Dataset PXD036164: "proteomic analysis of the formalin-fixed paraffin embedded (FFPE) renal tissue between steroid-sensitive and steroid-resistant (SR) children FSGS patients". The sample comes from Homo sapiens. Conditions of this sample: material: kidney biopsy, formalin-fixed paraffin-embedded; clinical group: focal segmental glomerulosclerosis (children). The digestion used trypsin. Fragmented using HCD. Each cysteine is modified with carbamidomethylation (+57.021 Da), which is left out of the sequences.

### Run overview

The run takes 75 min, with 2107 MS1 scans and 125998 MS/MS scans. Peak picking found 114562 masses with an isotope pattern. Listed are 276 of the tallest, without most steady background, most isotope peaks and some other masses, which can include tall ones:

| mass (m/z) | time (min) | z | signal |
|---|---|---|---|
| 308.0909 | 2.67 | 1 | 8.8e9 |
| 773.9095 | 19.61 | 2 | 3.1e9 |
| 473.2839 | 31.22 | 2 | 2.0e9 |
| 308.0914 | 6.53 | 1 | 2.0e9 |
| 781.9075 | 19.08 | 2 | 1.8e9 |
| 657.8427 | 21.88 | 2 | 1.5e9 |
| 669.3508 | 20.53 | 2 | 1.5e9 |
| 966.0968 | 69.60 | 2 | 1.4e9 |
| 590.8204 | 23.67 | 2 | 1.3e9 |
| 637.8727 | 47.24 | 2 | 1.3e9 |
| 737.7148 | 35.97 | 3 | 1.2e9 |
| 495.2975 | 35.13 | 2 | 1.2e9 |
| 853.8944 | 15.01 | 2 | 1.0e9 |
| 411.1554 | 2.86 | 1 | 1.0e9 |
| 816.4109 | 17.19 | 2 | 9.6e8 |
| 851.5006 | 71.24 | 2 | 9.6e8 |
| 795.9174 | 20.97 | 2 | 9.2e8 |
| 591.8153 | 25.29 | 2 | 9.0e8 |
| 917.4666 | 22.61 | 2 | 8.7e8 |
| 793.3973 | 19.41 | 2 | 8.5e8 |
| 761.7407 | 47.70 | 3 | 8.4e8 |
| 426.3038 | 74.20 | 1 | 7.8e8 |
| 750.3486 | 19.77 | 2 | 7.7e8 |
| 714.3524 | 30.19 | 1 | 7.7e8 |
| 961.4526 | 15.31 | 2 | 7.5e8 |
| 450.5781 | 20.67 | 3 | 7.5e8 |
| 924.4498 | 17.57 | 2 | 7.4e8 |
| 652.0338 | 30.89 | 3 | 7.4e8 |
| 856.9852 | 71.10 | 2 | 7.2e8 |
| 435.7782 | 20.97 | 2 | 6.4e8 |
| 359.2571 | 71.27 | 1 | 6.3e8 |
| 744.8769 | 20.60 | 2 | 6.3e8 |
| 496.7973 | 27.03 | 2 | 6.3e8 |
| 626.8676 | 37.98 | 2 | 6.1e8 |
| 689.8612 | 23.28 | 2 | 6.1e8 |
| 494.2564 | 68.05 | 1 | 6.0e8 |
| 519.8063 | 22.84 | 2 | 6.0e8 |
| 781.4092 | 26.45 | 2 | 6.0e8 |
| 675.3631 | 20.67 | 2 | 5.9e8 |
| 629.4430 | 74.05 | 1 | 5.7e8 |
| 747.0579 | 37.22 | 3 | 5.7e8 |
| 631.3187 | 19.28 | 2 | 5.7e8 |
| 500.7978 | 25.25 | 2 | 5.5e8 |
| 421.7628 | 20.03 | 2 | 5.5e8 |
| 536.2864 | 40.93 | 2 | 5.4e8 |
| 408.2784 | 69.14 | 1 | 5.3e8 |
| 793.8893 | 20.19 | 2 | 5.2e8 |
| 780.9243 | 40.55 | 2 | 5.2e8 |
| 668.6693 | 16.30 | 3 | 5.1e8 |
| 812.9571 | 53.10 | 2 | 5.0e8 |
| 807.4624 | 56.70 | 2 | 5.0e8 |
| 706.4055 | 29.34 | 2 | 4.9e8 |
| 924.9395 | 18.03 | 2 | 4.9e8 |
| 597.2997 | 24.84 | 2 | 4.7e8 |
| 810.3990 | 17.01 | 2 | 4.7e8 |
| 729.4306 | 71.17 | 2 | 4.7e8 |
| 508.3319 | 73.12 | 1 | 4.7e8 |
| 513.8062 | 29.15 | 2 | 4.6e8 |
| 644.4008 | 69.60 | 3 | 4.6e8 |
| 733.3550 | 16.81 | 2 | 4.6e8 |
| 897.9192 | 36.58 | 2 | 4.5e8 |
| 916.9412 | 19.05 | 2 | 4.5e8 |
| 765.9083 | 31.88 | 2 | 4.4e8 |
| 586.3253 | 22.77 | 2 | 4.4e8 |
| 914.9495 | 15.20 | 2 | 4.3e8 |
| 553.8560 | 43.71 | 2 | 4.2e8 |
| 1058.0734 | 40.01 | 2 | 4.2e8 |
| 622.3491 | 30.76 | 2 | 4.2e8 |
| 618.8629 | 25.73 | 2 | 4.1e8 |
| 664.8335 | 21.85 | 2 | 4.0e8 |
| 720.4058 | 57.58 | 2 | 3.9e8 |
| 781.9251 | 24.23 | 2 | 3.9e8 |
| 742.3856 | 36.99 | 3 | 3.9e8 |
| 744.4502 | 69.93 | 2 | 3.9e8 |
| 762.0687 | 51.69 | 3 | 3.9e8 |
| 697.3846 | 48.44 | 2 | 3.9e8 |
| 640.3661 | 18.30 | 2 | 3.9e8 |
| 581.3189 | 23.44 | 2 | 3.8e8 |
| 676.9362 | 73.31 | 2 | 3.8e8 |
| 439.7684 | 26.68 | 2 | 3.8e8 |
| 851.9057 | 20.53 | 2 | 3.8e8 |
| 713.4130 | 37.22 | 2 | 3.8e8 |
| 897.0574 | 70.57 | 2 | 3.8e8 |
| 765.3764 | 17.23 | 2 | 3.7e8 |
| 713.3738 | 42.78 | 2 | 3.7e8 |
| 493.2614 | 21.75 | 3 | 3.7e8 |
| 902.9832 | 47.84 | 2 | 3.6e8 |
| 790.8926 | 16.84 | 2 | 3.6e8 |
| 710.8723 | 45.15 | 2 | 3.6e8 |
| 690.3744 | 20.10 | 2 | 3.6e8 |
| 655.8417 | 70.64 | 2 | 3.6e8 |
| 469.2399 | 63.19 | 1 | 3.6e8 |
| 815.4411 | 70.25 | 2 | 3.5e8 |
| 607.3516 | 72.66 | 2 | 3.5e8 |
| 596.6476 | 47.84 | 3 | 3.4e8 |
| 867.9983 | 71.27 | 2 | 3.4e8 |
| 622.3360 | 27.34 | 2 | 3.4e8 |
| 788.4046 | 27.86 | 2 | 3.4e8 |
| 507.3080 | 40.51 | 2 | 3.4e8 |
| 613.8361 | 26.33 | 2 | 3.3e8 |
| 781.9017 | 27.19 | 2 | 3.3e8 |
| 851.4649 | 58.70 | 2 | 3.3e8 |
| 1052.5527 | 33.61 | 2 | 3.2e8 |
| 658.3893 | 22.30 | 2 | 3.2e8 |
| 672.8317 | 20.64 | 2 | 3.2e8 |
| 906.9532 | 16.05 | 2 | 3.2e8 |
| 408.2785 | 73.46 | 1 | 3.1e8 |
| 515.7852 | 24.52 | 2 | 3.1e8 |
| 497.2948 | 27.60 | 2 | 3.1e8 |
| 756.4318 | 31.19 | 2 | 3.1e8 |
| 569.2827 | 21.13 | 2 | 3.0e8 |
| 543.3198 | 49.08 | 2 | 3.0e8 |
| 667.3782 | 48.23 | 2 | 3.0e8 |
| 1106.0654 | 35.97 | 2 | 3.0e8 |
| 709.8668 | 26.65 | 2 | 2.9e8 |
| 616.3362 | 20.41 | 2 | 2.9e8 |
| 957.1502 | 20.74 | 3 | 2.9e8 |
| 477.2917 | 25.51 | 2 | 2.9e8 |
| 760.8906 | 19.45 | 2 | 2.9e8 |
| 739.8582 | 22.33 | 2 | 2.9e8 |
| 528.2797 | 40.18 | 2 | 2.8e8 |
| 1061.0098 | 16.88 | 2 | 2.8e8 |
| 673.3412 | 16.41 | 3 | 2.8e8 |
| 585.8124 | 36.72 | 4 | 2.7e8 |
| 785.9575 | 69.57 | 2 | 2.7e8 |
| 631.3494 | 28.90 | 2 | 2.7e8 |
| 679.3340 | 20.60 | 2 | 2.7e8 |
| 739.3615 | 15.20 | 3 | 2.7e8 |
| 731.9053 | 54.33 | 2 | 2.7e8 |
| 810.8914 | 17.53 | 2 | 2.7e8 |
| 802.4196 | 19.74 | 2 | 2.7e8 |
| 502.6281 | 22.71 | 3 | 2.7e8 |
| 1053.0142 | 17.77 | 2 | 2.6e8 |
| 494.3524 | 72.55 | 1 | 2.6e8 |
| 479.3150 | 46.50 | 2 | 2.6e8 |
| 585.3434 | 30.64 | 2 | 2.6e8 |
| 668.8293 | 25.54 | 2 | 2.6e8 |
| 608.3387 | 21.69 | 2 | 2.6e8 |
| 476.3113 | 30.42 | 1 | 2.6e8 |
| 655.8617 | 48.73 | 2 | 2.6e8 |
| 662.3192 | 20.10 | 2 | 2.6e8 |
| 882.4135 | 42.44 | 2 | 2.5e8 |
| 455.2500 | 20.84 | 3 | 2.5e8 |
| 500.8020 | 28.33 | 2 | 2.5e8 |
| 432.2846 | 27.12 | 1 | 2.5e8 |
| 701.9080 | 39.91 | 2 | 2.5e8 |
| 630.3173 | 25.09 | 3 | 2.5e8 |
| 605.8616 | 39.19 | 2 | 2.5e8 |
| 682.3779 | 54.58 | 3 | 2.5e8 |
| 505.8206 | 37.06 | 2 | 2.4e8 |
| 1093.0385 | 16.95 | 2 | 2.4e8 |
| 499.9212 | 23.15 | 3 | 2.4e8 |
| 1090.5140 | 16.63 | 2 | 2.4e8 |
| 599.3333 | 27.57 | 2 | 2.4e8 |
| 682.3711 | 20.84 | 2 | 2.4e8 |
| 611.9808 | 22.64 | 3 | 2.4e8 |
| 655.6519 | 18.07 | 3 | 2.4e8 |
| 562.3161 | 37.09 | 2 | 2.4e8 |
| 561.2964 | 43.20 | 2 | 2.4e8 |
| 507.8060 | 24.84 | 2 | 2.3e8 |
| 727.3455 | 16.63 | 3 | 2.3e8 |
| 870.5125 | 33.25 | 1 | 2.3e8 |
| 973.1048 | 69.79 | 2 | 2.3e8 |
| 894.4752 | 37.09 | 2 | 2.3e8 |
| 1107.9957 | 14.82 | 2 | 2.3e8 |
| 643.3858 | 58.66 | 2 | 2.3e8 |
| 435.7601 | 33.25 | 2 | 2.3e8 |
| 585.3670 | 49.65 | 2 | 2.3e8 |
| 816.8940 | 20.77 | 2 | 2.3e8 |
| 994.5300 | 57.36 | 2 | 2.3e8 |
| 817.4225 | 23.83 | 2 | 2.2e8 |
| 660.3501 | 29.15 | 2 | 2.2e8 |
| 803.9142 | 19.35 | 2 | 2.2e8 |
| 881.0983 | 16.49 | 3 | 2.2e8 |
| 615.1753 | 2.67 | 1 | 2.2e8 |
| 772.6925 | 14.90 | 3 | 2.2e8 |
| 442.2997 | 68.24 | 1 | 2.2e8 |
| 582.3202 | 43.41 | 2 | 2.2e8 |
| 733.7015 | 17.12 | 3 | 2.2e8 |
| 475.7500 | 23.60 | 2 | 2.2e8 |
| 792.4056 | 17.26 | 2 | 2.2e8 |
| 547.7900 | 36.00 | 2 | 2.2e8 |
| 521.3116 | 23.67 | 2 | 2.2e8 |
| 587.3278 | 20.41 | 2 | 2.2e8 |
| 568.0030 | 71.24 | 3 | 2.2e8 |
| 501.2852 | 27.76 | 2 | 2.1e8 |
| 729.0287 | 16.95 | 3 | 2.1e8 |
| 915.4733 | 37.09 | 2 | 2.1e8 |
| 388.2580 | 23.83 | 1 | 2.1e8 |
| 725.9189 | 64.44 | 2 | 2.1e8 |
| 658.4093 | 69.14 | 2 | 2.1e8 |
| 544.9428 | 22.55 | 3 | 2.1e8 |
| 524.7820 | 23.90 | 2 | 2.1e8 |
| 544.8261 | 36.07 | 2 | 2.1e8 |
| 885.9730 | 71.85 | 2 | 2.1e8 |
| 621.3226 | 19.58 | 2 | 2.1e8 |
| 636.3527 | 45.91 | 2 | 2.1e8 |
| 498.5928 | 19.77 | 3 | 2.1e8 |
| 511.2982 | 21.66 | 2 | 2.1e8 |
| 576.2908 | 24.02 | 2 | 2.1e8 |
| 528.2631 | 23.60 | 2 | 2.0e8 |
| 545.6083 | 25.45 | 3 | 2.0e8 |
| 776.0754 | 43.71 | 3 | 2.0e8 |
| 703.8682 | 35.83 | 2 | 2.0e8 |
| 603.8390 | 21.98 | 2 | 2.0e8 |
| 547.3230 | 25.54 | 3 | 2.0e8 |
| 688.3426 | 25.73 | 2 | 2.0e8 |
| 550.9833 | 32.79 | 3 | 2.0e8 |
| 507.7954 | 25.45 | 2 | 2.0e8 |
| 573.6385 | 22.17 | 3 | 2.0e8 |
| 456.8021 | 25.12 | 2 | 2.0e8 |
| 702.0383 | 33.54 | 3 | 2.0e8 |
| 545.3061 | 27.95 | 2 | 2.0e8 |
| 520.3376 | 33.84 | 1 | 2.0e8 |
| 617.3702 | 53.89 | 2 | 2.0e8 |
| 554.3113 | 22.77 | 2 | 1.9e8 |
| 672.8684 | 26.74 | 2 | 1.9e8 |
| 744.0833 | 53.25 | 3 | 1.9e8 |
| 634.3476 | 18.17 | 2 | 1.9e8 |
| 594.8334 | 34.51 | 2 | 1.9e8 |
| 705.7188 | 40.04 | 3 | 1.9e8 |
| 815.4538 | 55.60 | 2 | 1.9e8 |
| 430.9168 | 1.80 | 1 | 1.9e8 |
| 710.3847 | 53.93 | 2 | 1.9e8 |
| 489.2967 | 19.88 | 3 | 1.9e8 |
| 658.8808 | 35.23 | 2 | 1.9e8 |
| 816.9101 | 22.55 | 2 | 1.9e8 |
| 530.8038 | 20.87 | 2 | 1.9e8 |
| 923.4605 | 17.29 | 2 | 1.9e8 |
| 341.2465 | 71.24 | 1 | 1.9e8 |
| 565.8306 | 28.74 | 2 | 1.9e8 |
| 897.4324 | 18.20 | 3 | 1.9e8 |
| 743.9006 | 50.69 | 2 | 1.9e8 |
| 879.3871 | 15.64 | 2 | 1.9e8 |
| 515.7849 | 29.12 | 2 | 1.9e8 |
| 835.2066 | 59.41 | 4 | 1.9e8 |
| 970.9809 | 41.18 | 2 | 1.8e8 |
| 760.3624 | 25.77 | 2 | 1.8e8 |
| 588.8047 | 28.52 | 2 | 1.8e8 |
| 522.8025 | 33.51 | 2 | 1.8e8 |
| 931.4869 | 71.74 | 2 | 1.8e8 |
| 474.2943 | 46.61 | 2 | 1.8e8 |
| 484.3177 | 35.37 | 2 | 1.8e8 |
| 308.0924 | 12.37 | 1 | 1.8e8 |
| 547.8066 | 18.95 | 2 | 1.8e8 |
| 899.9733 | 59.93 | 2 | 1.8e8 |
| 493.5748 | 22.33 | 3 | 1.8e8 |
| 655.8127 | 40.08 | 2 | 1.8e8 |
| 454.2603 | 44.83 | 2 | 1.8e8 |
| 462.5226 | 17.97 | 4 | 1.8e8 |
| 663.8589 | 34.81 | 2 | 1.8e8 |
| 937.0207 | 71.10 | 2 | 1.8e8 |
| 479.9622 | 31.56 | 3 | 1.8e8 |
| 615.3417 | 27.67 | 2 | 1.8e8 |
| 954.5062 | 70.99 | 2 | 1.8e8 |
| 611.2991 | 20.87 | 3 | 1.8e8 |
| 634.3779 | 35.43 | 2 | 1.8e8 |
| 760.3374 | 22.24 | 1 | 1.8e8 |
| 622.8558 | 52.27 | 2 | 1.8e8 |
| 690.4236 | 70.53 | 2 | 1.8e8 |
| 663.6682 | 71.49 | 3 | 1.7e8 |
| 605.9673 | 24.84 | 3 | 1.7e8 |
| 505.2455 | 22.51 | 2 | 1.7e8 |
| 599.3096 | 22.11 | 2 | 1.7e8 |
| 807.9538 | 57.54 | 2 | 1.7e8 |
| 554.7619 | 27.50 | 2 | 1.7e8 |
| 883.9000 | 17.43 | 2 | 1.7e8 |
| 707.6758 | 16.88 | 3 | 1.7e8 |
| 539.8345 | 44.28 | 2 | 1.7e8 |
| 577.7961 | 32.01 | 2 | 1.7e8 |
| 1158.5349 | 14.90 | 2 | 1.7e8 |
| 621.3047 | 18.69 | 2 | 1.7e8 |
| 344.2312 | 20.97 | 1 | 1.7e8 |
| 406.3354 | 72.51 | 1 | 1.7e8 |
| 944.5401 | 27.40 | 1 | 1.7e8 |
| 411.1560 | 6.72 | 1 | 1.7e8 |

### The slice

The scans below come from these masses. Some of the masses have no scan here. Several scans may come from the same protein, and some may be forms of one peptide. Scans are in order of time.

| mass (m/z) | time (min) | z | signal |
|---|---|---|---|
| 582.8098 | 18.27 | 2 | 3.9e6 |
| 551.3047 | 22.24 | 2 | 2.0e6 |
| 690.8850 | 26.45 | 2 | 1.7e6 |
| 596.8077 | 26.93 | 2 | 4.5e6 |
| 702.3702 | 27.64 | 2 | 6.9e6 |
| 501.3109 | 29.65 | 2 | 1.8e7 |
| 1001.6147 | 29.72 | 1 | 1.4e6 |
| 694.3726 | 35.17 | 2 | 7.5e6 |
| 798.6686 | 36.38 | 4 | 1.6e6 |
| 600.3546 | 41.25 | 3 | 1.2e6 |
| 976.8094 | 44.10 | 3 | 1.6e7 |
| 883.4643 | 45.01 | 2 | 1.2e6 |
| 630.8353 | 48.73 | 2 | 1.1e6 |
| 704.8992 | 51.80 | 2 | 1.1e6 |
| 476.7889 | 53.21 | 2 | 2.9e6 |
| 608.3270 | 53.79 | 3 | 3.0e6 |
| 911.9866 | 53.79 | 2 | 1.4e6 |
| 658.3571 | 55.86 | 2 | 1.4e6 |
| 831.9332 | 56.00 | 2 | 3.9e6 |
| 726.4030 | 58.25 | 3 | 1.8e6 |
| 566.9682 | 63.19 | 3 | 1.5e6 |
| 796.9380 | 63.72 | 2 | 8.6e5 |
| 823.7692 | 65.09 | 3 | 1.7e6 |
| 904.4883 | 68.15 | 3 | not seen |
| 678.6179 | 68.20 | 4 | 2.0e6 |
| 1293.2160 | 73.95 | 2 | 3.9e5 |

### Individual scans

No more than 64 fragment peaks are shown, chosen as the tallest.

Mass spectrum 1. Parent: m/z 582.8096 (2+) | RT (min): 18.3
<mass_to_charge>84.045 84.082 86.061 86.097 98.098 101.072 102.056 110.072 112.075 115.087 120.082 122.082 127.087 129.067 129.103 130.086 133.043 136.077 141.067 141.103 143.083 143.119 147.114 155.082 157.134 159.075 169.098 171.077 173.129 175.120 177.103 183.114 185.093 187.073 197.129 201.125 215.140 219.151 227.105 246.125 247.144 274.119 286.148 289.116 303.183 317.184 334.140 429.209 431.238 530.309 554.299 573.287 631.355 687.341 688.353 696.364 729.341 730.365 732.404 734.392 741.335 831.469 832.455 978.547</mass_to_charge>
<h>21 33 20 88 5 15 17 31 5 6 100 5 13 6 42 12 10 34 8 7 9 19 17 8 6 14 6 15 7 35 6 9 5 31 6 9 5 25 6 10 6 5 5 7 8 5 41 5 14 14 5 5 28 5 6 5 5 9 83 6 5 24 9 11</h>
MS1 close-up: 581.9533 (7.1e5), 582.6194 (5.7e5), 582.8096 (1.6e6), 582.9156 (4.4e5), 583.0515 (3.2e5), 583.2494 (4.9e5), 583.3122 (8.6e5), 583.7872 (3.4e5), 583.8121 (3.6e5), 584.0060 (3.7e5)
Possible identities:
- GEFVTTVQQR (99%)
Peak annotations: 84.045 is imm(E-H2O), 101.072 is imm(Q), 102.056 is imm(E), 120.082 is imm(F), 159.075 is a2, 175.120 is y1, 187.073 is b2, 286.148 is y2-NH3, 303.183 is y2, 334.140 is b3, 431.238 is y3, 530.309 is y4, 554.299 is y9++, 631.355 is y5, 732.404 is y6, 831.469 is y7, 978.547 is y8

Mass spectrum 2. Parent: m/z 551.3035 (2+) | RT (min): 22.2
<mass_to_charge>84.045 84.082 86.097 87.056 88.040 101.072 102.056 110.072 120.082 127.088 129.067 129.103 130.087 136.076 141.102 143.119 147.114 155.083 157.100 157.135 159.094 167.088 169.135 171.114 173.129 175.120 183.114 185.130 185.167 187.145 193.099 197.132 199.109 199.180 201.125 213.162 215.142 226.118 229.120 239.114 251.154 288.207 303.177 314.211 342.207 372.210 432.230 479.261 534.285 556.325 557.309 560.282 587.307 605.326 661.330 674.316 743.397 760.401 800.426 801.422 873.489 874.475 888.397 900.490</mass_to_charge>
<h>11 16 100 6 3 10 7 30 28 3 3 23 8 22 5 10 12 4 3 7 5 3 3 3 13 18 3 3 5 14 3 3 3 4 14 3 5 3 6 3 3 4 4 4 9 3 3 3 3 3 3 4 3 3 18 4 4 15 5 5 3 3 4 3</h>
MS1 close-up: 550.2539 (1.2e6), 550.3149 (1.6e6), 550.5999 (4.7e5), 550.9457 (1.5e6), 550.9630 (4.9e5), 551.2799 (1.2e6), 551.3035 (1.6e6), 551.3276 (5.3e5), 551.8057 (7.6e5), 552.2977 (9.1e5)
Possible identities:
- (+27.99)-TVIVTQEQR (65%)
- something else (35%)
Peak annotations: 84.045 is imm(E-H2O), 86.097 is imm(L/I), 101.072 is imm(Q), 102.056 is a1, 175.120 is y1, 201.125 is a2, 229.120 is b2, 303.177 is y2, 314.211 is a3, 342.207 is b3, 432.230 is y3, 560.282 is y4, 661.330 is y5, 760.401 is y6, 873.489 is y7

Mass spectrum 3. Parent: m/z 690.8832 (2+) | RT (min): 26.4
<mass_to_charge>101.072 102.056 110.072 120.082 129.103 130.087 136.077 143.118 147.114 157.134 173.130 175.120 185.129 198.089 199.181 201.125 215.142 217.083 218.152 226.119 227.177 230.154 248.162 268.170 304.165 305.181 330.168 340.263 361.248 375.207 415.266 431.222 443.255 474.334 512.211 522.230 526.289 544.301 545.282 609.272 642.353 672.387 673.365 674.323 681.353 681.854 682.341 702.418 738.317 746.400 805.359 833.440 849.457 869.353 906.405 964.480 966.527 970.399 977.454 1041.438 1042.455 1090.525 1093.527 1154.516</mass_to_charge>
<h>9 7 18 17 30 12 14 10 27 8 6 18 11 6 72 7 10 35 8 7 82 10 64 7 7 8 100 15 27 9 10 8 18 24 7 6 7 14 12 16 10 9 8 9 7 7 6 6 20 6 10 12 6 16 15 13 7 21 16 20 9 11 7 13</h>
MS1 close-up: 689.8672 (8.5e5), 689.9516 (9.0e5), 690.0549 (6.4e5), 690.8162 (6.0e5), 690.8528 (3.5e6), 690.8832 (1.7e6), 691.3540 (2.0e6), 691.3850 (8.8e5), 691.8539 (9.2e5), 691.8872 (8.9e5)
Possible identities:
- PPQLQN(+0.98)GLNLSAK (65%)
- something else (35%)
Peak annotations: 101.072 is imm(Q), 129.103 is y1-H2O, 130.087 is y1-NH3, 147.114 is y1, 201.125 is y2-NH3, 218.152 is y2, 305.181 is y3, 642.353 is y12++, 702.418 is y7, 849.457 is b8

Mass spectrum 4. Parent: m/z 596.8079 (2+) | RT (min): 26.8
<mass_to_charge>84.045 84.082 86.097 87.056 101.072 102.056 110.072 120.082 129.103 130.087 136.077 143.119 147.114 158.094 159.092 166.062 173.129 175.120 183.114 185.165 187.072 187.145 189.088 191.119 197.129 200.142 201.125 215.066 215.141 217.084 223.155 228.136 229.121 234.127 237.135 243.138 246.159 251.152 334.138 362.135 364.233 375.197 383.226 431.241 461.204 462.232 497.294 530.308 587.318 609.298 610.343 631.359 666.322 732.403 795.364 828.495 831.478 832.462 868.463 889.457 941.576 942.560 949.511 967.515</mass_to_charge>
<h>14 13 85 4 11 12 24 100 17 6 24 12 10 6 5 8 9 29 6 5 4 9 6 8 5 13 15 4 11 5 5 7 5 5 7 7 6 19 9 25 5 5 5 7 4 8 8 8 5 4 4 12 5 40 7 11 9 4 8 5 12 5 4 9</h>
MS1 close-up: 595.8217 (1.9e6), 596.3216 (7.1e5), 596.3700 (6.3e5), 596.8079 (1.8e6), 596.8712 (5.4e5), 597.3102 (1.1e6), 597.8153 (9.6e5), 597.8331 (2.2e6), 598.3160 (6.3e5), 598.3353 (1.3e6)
Against scan 1, the neutral mass is about 28.00 Da heavier. The peaks in common include that scan's y1, y3, y4, y5, y6 and y7. Moved by the same mass: that scan's b2 to 215.066, b3 to 362.135.
Possible identities:
- (+27.99)-GEFVTTVQQR (85%)
- something else (15%)
Peak annotations: 84.045 is imm(E-H2O), 101.072 is imm(Q), 102.056 is imm(E), 120.082 is imm(F), 158.094 is y1-NH3, 175.120 is y1, 187.072 is a2, 215.066 is b2, 334.138 is a3, 362.135 is b3, 431.241 is y3, 461.204 is b4, 530.308 is y4, 631.359 is y5, 732.403 is y6, 831.478 is y7

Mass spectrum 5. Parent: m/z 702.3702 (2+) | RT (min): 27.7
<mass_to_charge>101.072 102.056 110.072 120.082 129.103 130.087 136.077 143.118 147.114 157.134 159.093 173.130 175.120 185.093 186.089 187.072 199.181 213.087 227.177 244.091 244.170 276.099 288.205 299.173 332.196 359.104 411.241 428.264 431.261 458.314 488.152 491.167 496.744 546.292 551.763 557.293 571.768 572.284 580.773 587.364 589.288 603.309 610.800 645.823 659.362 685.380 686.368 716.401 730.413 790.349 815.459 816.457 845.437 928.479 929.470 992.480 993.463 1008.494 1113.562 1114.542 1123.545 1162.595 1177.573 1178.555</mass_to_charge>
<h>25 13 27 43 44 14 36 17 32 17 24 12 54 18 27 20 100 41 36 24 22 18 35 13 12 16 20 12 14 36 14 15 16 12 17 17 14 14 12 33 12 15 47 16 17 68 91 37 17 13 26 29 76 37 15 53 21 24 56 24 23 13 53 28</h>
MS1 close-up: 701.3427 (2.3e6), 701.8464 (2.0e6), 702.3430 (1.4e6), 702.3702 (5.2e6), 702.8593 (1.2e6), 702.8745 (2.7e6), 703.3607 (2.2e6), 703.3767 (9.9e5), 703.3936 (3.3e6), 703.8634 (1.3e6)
Possible identities:
- LLGQM(+15.99)EEEGILR (99%)
Peak annotations: 101.072 is imm(Q), 102.056 is imm(E), 175.120 is y1, 199.181 is a2, 227.177 is b2, 288.205 is y2, 299.173 is internal-LGQ, 458.314 is y4, 496.744 is y8++, 551.763 is y9-H2O++, 580.773 is y10-NH3++, 587.364 is y5, 589.288 is y10++, 645.823 is y11++, 716.401 is y6, 845.437 is y7, 928.479 is y8-CH4SO, 992.480 is y8, 1113.562 is y10-CH4SO, 1177.573 is y10
Further peaks fit a co-eluting peptide: LAPDYDALDVANK (2+), giving 147.114 is y1, 332.196 is y3, 431.261 is y4, 546.292 is y5, 730.413 is y7

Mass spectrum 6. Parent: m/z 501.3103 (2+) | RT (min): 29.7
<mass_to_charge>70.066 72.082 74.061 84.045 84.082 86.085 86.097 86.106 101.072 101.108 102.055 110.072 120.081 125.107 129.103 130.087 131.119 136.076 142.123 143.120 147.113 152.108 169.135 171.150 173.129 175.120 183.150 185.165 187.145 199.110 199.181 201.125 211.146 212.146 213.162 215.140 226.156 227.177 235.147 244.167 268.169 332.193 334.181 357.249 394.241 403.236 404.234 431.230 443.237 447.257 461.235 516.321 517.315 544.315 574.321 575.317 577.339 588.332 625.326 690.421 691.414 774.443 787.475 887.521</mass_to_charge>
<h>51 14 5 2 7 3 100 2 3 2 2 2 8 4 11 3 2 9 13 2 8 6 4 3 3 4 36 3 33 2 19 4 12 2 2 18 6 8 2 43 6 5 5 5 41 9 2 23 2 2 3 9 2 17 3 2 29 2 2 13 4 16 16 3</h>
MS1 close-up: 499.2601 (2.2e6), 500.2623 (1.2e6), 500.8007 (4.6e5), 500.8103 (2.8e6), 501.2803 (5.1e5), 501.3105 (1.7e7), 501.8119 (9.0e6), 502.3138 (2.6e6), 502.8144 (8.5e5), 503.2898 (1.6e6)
Possible identities:
- LTPIGYIPK (99%)
Peak annotations: 70.066 is imm(P), 74.061 is imm(T), 84.082 is imm(K-NH3), 86.097 is imm(L/I), 101.108 is imm(K), 129.103 is y1-H2O, 130.087 is y1-NH3, 136.076 is imm(Y), 147.113 is y1, 183.150 is internal-PI-CO, 187.145 is a2, 199.110 is internal-TP, 211.146 is internal-PI, 215.140 is b2, 226.156 is y2-H2O, 244.167 is y2, 268.169 is internal-PIG, 357.249 is y3, 394.241 is y7++, 431.230 is internal-PIGY, 544.315 is internal-PIGYI, 577.339 is y5, 690.421 is y6, 787.475 is y7
Further peaks fit a co-eluting peptide: ILSLLEGQK (2+), giving 227.177 is b2, 332.193 is y3, 461.235 is y4, 574.321 is y5, 774.443 is y7, 887.521 is y8

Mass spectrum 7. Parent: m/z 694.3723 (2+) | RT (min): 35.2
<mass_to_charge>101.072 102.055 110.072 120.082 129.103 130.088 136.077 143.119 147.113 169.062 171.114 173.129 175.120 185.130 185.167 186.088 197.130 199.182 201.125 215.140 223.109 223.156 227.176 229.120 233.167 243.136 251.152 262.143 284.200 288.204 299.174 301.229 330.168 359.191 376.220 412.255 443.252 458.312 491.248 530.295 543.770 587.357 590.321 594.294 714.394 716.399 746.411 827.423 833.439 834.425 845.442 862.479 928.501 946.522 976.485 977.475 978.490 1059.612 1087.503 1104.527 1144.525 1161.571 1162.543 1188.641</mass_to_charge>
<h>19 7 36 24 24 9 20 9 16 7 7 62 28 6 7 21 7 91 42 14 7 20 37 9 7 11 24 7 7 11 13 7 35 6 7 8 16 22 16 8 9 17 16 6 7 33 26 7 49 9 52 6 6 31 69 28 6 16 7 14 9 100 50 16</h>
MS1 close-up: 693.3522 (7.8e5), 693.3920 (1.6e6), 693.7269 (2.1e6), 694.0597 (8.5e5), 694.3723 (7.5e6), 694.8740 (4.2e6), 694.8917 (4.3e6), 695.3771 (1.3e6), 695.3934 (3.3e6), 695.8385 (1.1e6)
Relative to scan 5, this peptide measures about 16.00 Da lighter. Recurring here: scan 5's b2, y1, y2, y4, y5, y6 and y7. Shifted by that mass: scan 5's y8 to 976.485, y10 to 1161.571.
Possible identities:
- LLGQMEEEGILR (99%)
Peak annotations: 101.072 is imm(Q), 102.055 is imm(E), 175.120 is y1, 199.182 is a2, 227.176 is b2, 284.200 is b3, 288.204 is y2, 299.174 is internal-LGQ, 412.255 is b4, 458.312 is y4, 543.770 is y9-H2O++, 587.357 is y5, 716.399 is y6, 827.423 is y7-H2O, 845.442 is y7, 976.485 is y8, 1087.503 is y9-NH3, 1104.527 is y9, 1144.525 is y10-NH3, 1161.571 is y10
Further peaks fit a co-eluting peptide: TVELLSGVVDQTK (2+), giving 147.113 is y1, 201.125 is b2, 330.168 is b3, 376.220 is y3, 443.252 is b4, 491.248 is y4, 590.321 is y5, 746.411 is y7, 833.439 is y8, 946.522 is y9, 1059.612 is y10

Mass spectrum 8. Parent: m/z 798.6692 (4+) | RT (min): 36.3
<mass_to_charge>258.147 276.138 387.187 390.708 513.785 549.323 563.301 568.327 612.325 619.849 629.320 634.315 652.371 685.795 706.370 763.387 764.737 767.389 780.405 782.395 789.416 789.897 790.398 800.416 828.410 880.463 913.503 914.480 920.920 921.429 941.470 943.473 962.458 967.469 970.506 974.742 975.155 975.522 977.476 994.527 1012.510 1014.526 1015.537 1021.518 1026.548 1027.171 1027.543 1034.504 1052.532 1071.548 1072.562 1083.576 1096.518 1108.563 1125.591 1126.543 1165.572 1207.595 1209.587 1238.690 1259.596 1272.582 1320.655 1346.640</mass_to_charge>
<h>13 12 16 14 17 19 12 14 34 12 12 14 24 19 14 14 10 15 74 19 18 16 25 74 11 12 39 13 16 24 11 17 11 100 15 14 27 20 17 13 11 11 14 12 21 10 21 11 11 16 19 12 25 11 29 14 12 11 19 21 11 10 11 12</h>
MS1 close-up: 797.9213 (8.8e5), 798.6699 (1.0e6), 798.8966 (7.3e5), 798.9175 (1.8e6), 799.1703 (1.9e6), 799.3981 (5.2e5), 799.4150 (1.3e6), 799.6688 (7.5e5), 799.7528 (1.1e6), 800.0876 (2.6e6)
Possible identities: unknown

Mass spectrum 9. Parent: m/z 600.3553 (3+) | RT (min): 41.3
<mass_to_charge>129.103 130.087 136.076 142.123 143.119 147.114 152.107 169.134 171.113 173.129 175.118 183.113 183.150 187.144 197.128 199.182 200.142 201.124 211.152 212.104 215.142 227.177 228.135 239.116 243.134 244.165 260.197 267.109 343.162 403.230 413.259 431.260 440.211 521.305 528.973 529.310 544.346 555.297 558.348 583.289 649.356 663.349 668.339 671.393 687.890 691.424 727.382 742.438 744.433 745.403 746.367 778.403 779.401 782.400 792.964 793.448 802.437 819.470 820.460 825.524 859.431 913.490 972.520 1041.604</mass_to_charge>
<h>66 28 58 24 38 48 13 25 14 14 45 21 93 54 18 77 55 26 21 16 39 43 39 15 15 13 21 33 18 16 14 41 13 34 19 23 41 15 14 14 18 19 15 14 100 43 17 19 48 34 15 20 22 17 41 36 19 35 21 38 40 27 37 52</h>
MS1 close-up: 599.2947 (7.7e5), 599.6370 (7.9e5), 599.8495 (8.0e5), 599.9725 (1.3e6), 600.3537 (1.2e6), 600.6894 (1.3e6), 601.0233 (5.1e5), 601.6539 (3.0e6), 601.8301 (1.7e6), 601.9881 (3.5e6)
Compared with scan 6, the neutral mass is about 797.44 Da heavier. Recurring here: that scan's b2 and y1. Moved by the same mass, divided by the ion's charge: that scan's y2 to 1041.604 (y9 here), y7++ to 792.964 (y14++ here).
Possible identities:
- LTPIGYIPK(+14.02)EDALNLK (85%)
- something else (15%)
Peak annotations: 129.103 is y1-H2O, 130.087 is y1-NH3, 136.076 is imm(Y), 147.114 is y1, 187.144 is a2, 197.128 is b2-H2O, 215.142 is b2, 244.165 is y4++, 260.197 is y2, 521.305 is y9++, 528.973 is y14+++, 529.310 is y14+++ M+1, 687.890 is y12++, 744.433 is y13++, 792.964 is y14++, 802.437 is y7, 1041.604 is y9

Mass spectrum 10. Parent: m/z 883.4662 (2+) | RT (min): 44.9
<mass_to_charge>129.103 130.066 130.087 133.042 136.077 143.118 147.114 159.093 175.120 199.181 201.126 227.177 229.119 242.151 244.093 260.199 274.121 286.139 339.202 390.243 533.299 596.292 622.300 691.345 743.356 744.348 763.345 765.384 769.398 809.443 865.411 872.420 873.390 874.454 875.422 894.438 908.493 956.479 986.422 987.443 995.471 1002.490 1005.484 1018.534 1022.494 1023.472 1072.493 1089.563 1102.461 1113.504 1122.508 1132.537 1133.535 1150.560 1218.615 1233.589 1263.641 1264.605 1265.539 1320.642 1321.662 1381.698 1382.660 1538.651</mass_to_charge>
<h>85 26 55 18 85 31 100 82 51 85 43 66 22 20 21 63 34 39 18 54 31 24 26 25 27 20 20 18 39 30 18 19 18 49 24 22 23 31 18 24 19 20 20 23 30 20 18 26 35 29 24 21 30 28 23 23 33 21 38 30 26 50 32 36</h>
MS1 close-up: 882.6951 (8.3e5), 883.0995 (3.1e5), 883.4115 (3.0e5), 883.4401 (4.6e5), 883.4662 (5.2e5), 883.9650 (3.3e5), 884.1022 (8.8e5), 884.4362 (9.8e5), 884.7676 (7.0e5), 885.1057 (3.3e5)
Possible identities:
- EVGVYE(+14.02)ALKDDSWLK (50%)
- EVGVYEALK(+14.02)DDSWLK (25%)
- EVGVYEALKD(+14.02)DSWLK (5%)
- EVGVYEALKDD(+14.02)SWLK (5%)
- something else (15%)
Too few site-determining ions to place the modification firmly.
Peak annotations (first sequence): 129.103 is y1-H2O, 130.087 is y1-NH3, 136.077 is imm(Y), 147.114 is y1, 159.093 is imm(W), 201.126 is a2, 229.119 is b2, 260.199 is y2, 286.139 is b3, 533.299 is y4, 691.345 is y11++, 744.348 is b7-H2O, 769.398 is y13++, 874.454 is parent-H2O++, 1218.615 is y10, 1233.589 is b11, 1320.642 is b12, 1381.698 is y11

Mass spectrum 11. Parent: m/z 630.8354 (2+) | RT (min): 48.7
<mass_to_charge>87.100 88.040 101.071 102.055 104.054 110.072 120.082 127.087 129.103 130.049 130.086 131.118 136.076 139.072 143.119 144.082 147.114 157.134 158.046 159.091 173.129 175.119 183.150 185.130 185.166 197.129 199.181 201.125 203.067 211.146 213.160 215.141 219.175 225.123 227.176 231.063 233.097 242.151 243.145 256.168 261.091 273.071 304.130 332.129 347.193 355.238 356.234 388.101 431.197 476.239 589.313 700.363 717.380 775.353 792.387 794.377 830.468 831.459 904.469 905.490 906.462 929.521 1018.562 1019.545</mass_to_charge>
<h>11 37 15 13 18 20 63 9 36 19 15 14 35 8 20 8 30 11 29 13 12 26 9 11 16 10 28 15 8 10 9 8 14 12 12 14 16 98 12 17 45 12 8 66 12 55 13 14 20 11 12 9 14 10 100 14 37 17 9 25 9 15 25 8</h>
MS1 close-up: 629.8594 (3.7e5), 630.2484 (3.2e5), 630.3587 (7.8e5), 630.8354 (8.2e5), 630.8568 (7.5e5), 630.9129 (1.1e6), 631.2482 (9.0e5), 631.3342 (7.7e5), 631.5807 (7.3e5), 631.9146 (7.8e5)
Possible identities:
- (+27.99)-TMAVLQIEAEK (85%)
- something else (15%)
Peak annotations: 101.071 is imm(Q), 102.055 is a1, 104.054 is imm(M), 129.103 is y1-H2O, 130.049 is b1, 130.086 is y1-NH3, 147.114 is y1, 233.097 is a2, 261.091 is b2, 304.130 is a3, 332.129 is b3, 347.193 is y3, 355.238 is internal-LQI, 431.197 is b4, 476.239 is y4, 589.313 is y5, 700.363 is y6-NH3, 717.380 is y6, 830.468 is y7, 929.521 is y8

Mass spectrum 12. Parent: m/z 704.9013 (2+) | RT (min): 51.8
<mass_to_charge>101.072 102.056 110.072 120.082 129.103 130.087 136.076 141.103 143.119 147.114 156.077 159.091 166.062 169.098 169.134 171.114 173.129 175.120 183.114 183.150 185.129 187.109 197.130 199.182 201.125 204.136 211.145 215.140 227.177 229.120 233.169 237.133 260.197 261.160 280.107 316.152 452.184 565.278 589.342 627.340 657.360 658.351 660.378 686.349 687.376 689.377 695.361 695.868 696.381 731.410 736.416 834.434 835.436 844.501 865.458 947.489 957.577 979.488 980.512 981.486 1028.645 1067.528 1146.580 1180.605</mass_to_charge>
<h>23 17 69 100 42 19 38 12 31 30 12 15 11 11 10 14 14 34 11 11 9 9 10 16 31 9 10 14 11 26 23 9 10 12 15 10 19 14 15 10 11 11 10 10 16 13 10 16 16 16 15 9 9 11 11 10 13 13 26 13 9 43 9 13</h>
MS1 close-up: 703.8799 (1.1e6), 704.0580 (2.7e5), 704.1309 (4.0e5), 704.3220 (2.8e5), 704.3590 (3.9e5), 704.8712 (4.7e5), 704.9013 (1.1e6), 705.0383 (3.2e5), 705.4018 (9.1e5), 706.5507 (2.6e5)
Possible identities:
- (+27.99)-HNTALLAATDLLK (85%)
- something else (15%)
Peak annotations: 110.072 is imm(H), 129.103 is y1-H2O, 130.087 is y1-NH3, 147.114 is y1, 166.062 is b1, 260.197 is y2, 280.107 is b2, 452.184 is b4, 565.278 is b5, 696.381 is parent-NH3++, 844.501 is y8, 1028.645 is y10

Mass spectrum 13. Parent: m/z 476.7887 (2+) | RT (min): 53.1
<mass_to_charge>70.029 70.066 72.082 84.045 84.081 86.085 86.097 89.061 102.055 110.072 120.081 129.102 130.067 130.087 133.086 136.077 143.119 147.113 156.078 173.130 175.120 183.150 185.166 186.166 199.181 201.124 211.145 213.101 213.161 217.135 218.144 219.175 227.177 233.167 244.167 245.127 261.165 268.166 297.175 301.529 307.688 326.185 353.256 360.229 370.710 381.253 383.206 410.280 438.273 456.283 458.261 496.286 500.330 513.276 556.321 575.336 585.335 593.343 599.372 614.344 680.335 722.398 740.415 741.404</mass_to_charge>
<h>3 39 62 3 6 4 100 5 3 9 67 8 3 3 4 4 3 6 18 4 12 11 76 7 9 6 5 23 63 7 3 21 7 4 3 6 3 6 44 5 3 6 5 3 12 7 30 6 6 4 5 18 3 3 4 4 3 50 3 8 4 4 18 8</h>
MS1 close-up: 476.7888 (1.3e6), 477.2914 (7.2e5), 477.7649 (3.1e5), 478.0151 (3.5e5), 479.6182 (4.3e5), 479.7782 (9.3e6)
Possible identities:
- VLFPLGLGH (99%)
Peak annotations: 70.066 is imm(P), 72.082 is imm(V), 86.097 is imm(L/I), 110.072 is imm(H), 120.081 is imm(F), 156.078 is y1, 183.150 is internal-PL-CO, 185.166 is a2, 211.145 is internal-PL, 213.101 is y2, 213.161 is b2, 268.166 is internal-PLG, 297.175 is y6++, 326.185 is y3, 360.229 is b3, 370.710 is y7++, 381.253 is internal-PLGL, 383.206 is y4, 438.273 is internal-PLGLG, 496.286 is y5, 593.343 is y6, 740.415 is y7

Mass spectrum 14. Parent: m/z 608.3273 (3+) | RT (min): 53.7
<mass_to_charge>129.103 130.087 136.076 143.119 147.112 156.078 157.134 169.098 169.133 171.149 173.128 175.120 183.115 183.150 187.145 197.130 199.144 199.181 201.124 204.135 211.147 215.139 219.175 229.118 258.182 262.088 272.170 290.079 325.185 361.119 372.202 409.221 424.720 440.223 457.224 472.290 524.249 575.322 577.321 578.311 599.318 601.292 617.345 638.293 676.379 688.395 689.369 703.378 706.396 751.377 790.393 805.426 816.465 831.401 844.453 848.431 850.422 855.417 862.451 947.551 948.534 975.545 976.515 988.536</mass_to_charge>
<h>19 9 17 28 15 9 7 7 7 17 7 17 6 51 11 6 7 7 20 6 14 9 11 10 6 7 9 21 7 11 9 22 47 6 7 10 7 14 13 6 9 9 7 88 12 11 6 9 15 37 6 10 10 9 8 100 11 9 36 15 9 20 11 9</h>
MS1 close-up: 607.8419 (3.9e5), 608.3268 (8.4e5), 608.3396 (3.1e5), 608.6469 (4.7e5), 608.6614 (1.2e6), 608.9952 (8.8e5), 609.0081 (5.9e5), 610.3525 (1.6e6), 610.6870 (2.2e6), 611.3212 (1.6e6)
Possible identities:
- TWK(+14.02)FVEGLPINDFSR (85%)
- something else (15%)
Peak annotations: 175.120 is y1, 183.150 is internal-LP-CO, 201.124 is internal-VE-CO, 211.147 is internal-LP, 229.118 is internal-VE, 409.221 is y3, 424.720 is y7++, 524.249 is y4, 577.321 is b4, 638.293 is y5, 676.379 is b5, 751.377 is y6, 805.426 is b6, 831.401 is y7-NH3, 848.431 is y7, 862.451 is b7, 975.545 is b8

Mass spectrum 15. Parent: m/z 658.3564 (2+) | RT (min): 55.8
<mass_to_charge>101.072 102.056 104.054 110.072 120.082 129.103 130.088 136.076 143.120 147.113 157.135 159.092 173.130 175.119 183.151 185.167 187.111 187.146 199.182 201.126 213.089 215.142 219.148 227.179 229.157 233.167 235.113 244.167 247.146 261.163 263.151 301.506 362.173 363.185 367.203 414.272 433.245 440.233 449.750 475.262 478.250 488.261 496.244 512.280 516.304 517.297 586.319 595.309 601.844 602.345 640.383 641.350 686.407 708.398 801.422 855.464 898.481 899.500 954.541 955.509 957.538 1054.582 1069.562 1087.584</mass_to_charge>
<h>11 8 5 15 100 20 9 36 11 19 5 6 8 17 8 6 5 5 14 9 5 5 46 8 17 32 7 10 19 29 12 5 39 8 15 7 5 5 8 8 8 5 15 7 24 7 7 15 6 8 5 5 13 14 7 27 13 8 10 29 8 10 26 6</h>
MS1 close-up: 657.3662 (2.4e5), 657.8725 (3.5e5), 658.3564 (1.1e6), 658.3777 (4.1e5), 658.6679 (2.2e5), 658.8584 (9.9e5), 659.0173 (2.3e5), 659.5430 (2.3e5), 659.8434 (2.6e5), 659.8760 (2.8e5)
Possible identities:
- VFDVFLVEGYK (99%)
Peak annotations: 102.056 is imm(E), 120.082 is imm(F), 129.103 is y1-H2O, 130.088 is y1-NH3, 136.076 is imm(Y), 147.113 is y1, 219.148 is a2, 247.146 is b2, 362.173 is b3, 367.203 is y3, 496.244 is y4, 595.309 is y5, 708.398 is y6, 855.464 is y7, 954.541 is y8, 1069.562 is y9
Further peaks fit a co-eluting peptide: FLVGPDGIPIMR (2+), giving 175.119 is y1, 261.163 is b2, 686.407 is y6, 898.481 is y8, 955.509 is y9, 1054.582 is y10

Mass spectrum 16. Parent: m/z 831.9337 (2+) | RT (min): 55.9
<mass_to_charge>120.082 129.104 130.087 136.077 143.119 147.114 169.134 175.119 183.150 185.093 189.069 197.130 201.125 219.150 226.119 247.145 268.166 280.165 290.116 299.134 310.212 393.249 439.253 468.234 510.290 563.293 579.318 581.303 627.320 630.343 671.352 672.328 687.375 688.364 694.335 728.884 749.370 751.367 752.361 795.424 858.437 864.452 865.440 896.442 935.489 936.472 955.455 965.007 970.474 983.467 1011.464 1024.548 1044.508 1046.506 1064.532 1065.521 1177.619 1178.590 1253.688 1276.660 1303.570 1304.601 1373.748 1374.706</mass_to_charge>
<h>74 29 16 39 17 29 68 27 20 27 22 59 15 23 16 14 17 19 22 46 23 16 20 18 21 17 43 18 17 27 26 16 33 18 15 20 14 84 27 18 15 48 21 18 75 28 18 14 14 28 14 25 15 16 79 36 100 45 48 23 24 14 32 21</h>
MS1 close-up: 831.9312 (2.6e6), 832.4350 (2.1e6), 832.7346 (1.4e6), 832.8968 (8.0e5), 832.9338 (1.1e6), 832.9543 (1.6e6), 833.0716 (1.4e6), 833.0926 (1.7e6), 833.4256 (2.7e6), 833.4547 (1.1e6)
Possible identities: none found

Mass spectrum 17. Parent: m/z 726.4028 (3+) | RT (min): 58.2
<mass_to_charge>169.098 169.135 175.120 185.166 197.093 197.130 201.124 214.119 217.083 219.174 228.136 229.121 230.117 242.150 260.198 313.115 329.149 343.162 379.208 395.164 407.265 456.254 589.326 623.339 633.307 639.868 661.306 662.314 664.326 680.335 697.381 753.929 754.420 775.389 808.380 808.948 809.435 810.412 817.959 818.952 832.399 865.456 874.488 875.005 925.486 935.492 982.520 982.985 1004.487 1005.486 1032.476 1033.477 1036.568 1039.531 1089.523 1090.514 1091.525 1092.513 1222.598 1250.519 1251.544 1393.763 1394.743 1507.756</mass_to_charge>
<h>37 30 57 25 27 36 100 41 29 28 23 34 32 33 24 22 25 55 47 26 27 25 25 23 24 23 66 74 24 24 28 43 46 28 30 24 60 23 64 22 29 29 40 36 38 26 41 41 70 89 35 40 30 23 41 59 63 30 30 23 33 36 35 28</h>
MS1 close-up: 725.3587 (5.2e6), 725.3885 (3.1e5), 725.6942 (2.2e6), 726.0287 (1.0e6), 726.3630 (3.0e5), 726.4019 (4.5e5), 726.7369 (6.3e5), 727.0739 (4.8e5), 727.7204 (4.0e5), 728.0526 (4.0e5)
Possible identities:
- VNDTIQIDLETGK(+14.02)ITDFIK (60%)
- VNDTIQIDLE(+14.02)TGKITDFIK (25%)
- something else (15%)
Too few site-determining ions to place the modification firmly.
Peak annotations (first sequence): 197.093 is b2-NH3, 214.119 is b2, 260.198 is y2, 329.149 is b3, 407.265 is y3, 623.339 is y5, 639.868 is y11++, 697.381 is y12++, 753.929 is y13++, 808.948 is y14-H2O++, 809.435 is y14-NH3++, 817.959 is y14++, 874.488 is y15++, 982.520 is y17++, 1393.763 is y12

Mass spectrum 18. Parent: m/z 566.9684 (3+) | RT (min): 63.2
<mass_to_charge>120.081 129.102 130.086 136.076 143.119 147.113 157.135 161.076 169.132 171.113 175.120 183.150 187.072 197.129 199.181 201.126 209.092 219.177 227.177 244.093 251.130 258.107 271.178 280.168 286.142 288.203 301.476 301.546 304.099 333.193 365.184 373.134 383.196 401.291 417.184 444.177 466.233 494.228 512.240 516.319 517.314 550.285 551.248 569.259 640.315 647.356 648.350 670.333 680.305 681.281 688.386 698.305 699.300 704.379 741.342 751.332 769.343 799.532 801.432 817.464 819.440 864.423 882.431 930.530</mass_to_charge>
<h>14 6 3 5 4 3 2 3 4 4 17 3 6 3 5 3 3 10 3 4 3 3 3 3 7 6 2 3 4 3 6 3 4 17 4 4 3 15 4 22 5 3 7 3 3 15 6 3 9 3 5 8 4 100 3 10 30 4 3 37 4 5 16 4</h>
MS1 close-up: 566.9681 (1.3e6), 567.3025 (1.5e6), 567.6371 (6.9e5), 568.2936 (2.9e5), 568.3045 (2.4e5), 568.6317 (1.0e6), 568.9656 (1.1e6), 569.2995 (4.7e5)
Possible identities:
- EPVGEGEALLGMDLLR (99%)
Peak annotations: 143.119 is internal-LG-CO, 171.113 is internal-LG, 175.120 is y1, 187.072 is internal-GE, 197.129 is internal-PV, 199.181 is internal-LL-CO, 209.092 is b2-H2O, 227.177 is internal-LL, 244.093 is internal-GEG, 271.178 is y2-NH3, 286.142 is internal-VGE, 288.203 is y2, 304.099 is internal-GMD, 365.184 is b4-H2O, 383.196 is b4, 401.291 is y3, 417.184 is internal-LGMD, 494.228 is b5-H2O, 512.240 is b5, 516.319 is y4, 551.248 is b6-H2O, 569.259 is b6, 647.356 is y5, 680.305 is b7-H2O, 698.305 is b7, 704.379 is y6, 741.342 is a8, 751.332 is b8-H2O, 769.343 is b8, 817.464 is y7, 864.423 is b9-H2O, 882.431 is b9

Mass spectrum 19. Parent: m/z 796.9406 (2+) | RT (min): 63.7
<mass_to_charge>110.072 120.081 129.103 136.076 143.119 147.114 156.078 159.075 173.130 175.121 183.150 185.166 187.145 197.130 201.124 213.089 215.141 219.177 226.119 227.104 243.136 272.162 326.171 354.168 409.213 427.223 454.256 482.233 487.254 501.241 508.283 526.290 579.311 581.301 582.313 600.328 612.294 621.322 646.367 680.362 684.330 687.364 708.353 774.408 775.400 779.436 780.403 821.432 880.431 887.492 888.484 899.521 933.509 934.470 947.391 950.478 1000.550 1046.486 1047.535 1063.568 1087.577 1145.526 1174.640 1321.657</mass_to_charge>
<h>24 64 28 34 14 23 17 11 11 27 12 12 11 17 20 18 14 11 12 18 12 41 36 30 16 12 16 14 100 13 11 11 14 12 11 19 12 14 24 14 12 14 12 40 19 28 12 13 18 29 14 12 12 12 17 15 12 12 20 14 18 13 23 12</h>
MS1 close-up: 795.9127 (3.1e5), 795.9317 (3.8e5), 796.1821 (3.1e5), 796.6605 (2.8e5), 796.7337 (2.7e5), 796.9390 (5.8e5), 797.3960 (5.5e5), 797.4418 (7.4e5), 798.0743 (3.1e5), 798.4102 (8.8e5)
Possible identities:
- SALFSSLLSSLPQDK (99%)
Peak annotations: 120.081 is imm(F), 129.103 is y1-H2O, 147.114 is y1, 159.075 is b2, 272.162 is b3, 487.254 is y4, 579.311 is y11-NH3++, 600.328 is y5, 687.364 is y6, 774.408 is y7, 887.492 is y8, 888.484 is b9-H2O, 1000.550 is y9, 1174.640 is y11

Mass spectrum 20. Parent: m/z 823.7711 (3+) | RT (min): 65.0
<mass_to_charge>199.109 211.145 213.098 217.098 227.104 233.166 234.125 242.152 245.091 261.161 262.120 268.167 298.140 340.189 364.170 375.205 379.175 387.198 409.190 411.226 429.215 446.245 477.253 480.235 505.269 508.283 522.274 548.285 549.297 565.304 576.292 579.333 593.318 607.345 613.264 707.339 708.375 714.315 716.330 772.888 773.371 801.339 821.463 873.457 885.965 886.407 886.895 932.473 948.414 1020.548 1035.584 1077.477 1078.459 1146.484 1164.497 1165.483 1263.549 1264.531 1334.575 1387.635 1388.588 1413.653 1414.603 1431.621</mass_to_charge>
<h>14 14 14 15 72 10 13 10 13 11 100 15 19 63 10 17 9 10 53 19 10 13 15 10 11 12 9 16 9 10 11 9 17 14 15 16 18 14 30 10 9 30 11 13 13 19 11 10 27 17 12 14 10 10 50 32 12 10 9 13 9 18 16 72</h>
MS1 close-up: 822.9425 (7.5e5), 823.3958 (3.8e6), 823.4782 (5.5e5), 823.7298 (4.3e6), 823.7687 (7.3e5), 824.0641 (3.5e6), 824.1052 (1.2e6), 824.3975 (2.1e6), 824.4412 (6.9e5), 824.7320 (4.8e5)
Possible identities:
- PLVNNWPCNPELTLIAHLPDR (65%)
- something else (35%)
Peak annotations: 211.145 is b2, 387.198 is y3, 707.339 is b6-NH3, 708.375 is y6, 821.463 is y7, 873.457 is y15++, 1035.584 is y9, 1077.477 is b9-H2O, 1078.459 is b9-NH3

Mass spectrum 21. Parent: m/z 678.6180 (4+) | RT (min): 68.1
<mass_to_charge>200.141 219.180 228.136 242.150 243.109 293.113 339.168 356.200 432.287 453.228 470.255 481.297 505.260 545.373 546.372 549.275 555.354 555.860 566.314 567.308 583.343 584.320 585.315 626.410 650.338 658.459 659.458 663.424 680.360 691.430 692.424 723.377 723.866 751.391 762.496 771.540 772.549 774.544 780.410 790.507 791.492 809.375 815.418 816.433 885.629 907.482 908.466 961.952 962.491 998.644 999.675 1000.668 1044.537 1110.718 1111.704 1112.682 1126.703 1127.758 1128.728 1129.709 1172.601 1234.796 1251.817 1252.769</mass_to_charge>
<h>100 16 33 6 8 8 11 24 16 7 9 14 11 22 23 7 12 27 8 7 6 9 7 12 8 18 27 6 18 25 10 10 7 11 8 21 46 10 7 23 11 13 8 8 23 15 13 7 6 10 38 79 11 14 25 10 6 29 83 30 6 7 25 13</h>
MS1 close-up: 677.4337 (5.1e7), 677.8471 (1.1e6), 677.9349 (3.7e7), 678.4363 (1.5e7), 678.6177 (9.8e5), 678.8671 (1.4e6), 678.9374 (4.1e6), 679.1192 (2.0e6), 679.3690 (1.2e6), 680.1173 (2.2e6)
Possible identities:
- RPAGVPLVYEALSWQHGVFVGAAMR (90%)
Peak annotations: 481.297 is b5, 505.260 is y5, 691.430 is b7, 751.391 is y7, 762.496 is a8, 790.507 is b8, 815.418 is y15++, 907.482 is y9, 1044.537 is y10, 1172.601 is y11

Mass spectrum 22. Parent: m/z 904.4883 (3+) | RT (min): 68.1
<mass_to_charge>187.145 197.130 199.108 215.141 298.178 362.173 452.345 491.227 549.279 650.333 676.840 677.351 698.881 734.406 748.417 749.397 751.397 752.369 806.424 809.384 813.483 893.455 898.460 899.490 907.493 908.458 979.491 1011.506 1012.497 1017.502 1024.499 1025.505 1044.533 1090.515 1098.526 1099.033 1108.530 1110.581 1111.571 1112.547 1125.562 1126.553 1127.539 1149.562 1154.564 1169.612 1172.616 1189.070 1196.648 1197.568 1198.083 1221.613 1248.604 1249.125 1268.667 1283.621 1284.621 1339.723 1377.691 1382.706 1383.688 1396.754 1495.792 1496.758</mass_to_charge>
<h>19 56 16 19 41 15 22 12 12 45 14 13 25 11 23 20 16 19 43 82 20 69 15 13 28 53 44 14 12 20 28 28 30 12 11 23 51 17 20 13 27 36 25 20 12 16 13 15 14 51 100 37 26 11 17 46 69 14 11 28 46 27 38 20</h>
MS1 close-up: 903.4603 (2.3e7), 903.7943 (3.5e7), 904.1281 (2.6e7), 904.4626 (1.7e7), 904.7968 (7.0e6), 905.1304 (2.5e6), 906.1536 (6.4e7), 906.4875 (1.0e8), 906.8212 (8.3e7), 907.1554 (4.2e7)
The same neutral mass as scan 21, at another charge and at about the same time. Shared peaks include that scan's y7, y9, y10 and y11.
Possible identities:
- RPAGVPLVYEALSWQHGVFVGAAMR (60%)
- something else (40%)
Peak annotations: 751.397 is y7, 806.424 is y15-H2O++, 898.460 is parent-H2O+++, 907.493 is y9, 1044.533 is y10, 1172.616 is y11
Further peaks fit a co-eluting peptide: LTTPTYGDLNHLVSATMSGVTTCLR (3+), giving 215.141 is b2, 549.279 is y4, 650.333 is y5, 677.351 is b6, 749.397 is y6, 893.455 is y8

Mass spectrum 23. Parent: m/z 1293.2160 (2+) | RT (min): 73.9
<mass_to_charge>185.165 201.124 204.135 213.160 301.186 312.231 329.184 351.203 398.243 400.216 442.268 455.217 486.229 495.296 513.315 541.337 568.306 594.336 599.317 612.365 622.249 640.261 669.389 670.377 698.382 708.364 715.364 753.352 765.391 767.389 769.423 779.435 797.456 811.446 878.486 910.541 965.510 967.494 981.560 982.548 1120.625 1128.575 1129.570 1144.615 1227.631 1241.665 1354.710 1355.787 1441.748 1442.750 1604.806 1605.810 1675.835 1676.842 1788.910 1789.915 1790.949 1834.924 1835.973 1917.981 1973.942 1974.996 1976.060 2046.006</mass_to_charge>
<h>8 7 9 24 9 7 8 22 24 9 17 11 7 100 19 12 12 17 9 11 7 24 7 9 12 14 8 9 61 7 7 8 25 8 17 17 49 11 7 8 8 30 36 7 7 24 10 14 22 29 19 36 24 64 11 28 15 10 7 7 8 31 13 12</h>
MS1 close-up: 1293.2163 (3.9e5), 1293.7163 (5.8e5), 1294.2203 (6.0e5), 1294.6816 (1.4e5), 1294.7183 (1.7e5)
Possible identities:
- VLVTGAAGQIAYSLLYSIGNGSVFGK (99%)
Peak annotations: 185.165 is a2, 204.135 is y2, 213.160 is b2, 312.231 is b3, 329.184 is internal-VTGA, 351.203 is y3, 541.337 is b6, 594.336 is y6, 612.365 is b7, 669.389 is b8, 708.364 is y7, 765.391 is y8, 779.435 is b9-H2O, 797.456 is b9, 878.486 is y9, 910.541 is b10, 965.510 is y10, 981.560 is b11, 1128.575 is y11, 1129.570 is y11 M+1, 1144.615 is b12, 1241.665 is y12, 1354.710 is y13, 1441.748 is y14, 1442.750 is y14 M+1, 1604.806 is y15, 1605.810 is y15 M+1

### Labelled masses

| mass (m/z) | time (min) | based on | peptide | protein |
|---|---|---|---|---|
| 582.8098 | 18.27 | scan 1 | GEFVTTVQQR | MDH1 |
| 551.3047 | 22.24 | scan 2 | (+27.99)-TVIVTQEQR (uncertain) | PCK1, if the peptide is right |
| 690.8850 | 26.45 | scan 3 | PPQLQN(+0.98)GLNLSAK (uncertain) | PCK1, if the peptide is right |
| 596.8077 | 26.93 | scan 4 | (+27.99)-GEFVTTVQQR | MDH1 |
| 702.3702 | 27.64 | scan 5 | LLGQM(+15.99)EEEGILR | PCK1 |
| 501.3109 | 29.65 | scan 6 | LTPIGYIPK | PCK1 |
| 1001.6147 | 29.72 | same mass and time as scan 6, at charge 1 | LTPIGYIPK | PCK1 |
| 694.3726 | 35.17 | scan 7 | LLGQMEEEGILR | PCK1 |
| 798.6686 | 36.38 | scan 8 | unassigned | - |
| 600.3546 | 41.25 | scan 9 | LTPIGYIPK(+14.02)EDALNLK | PCK1 |
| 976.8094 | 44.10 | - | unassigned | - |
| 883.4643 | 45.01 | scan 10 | EVGVYE(+14.02)ALKDDSWLK (site uncertain) | MDH1 |
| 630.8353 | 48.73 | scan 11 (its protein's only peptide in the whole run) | (+27.99)-TMAVLQIEAEK | NDUFB5 (rests on one peptide) |
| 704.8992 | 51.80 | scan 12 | (+27.99)-HNTALLAATDLLK | COQ6 |
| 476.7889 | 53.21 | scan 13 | VLFPLGLGH | COQ6 |
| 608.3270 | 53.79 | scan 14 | TWK(+14.02)FVEGLPINDFSR | MDH1 |
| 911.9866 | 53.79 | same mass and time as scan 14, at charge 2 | TWK(+14.02)FVEGLPINDFSR | MDH1 |
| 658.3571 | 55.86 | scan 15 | VFDVFLVEGYK | TBC1D24 |
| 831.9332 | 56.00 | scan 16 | unassigned | - |
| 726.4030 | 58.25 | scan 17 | VNDTIQIDLETGK(+14.02)ITDFIK (site uncertain) | RPS4X |
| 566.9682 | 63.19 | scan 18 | EPVGEGEALLGMDLLR | SCRN2 |
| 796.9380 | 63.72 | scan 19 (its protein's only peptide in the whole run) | SALFSSLLSSLPQDK | CRYBG1 (rests on one peptide) |
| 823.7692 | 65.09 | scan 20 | PLVNNWPCNPELTLIAHLPDR (uncertain) | PCK1, if the peptide is right |
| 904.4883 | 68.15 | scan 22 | RPAGVPLVYEALSWQHGVFVGAAMR (uncertain) | PCK1, if the peptide is right |
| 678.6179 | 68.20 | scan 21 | RPAGVPLVYEALSWQHGVFVGAAMR | PCK1 |
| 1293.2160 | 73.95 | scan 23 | VLVTGAAGQIAYSLLYSIGNGSVFGK | MDH1 |

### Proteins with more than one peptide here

- Scans 1, 4, 10, 14 and 23: 4 peptides of Malate dehydrogenase, cytoplasmic (MDH1, P40925). These scans cover residues 7-32, 206-230 and 296-310 of its 334 residues.
- Scans 5, 6, 7, 9 and 21: 4 peptides of Phosphoenolpyruvate carboxykinase, cytosolic [GTP] (PCK1, P35558). These scans cover residues 56-67, 437-461 and 552-567 of its 622 residues. Scans 2, 3, 20 and 22 may belong here too.
- Scans 12 and 13: 2 peptides of Ubiquinone biosynthesis monooxygenase COQ6, mitochondrial (COQ6, Q9Y2Z9). These scans cover residues 344-352 and 419-431 of its 468 residues.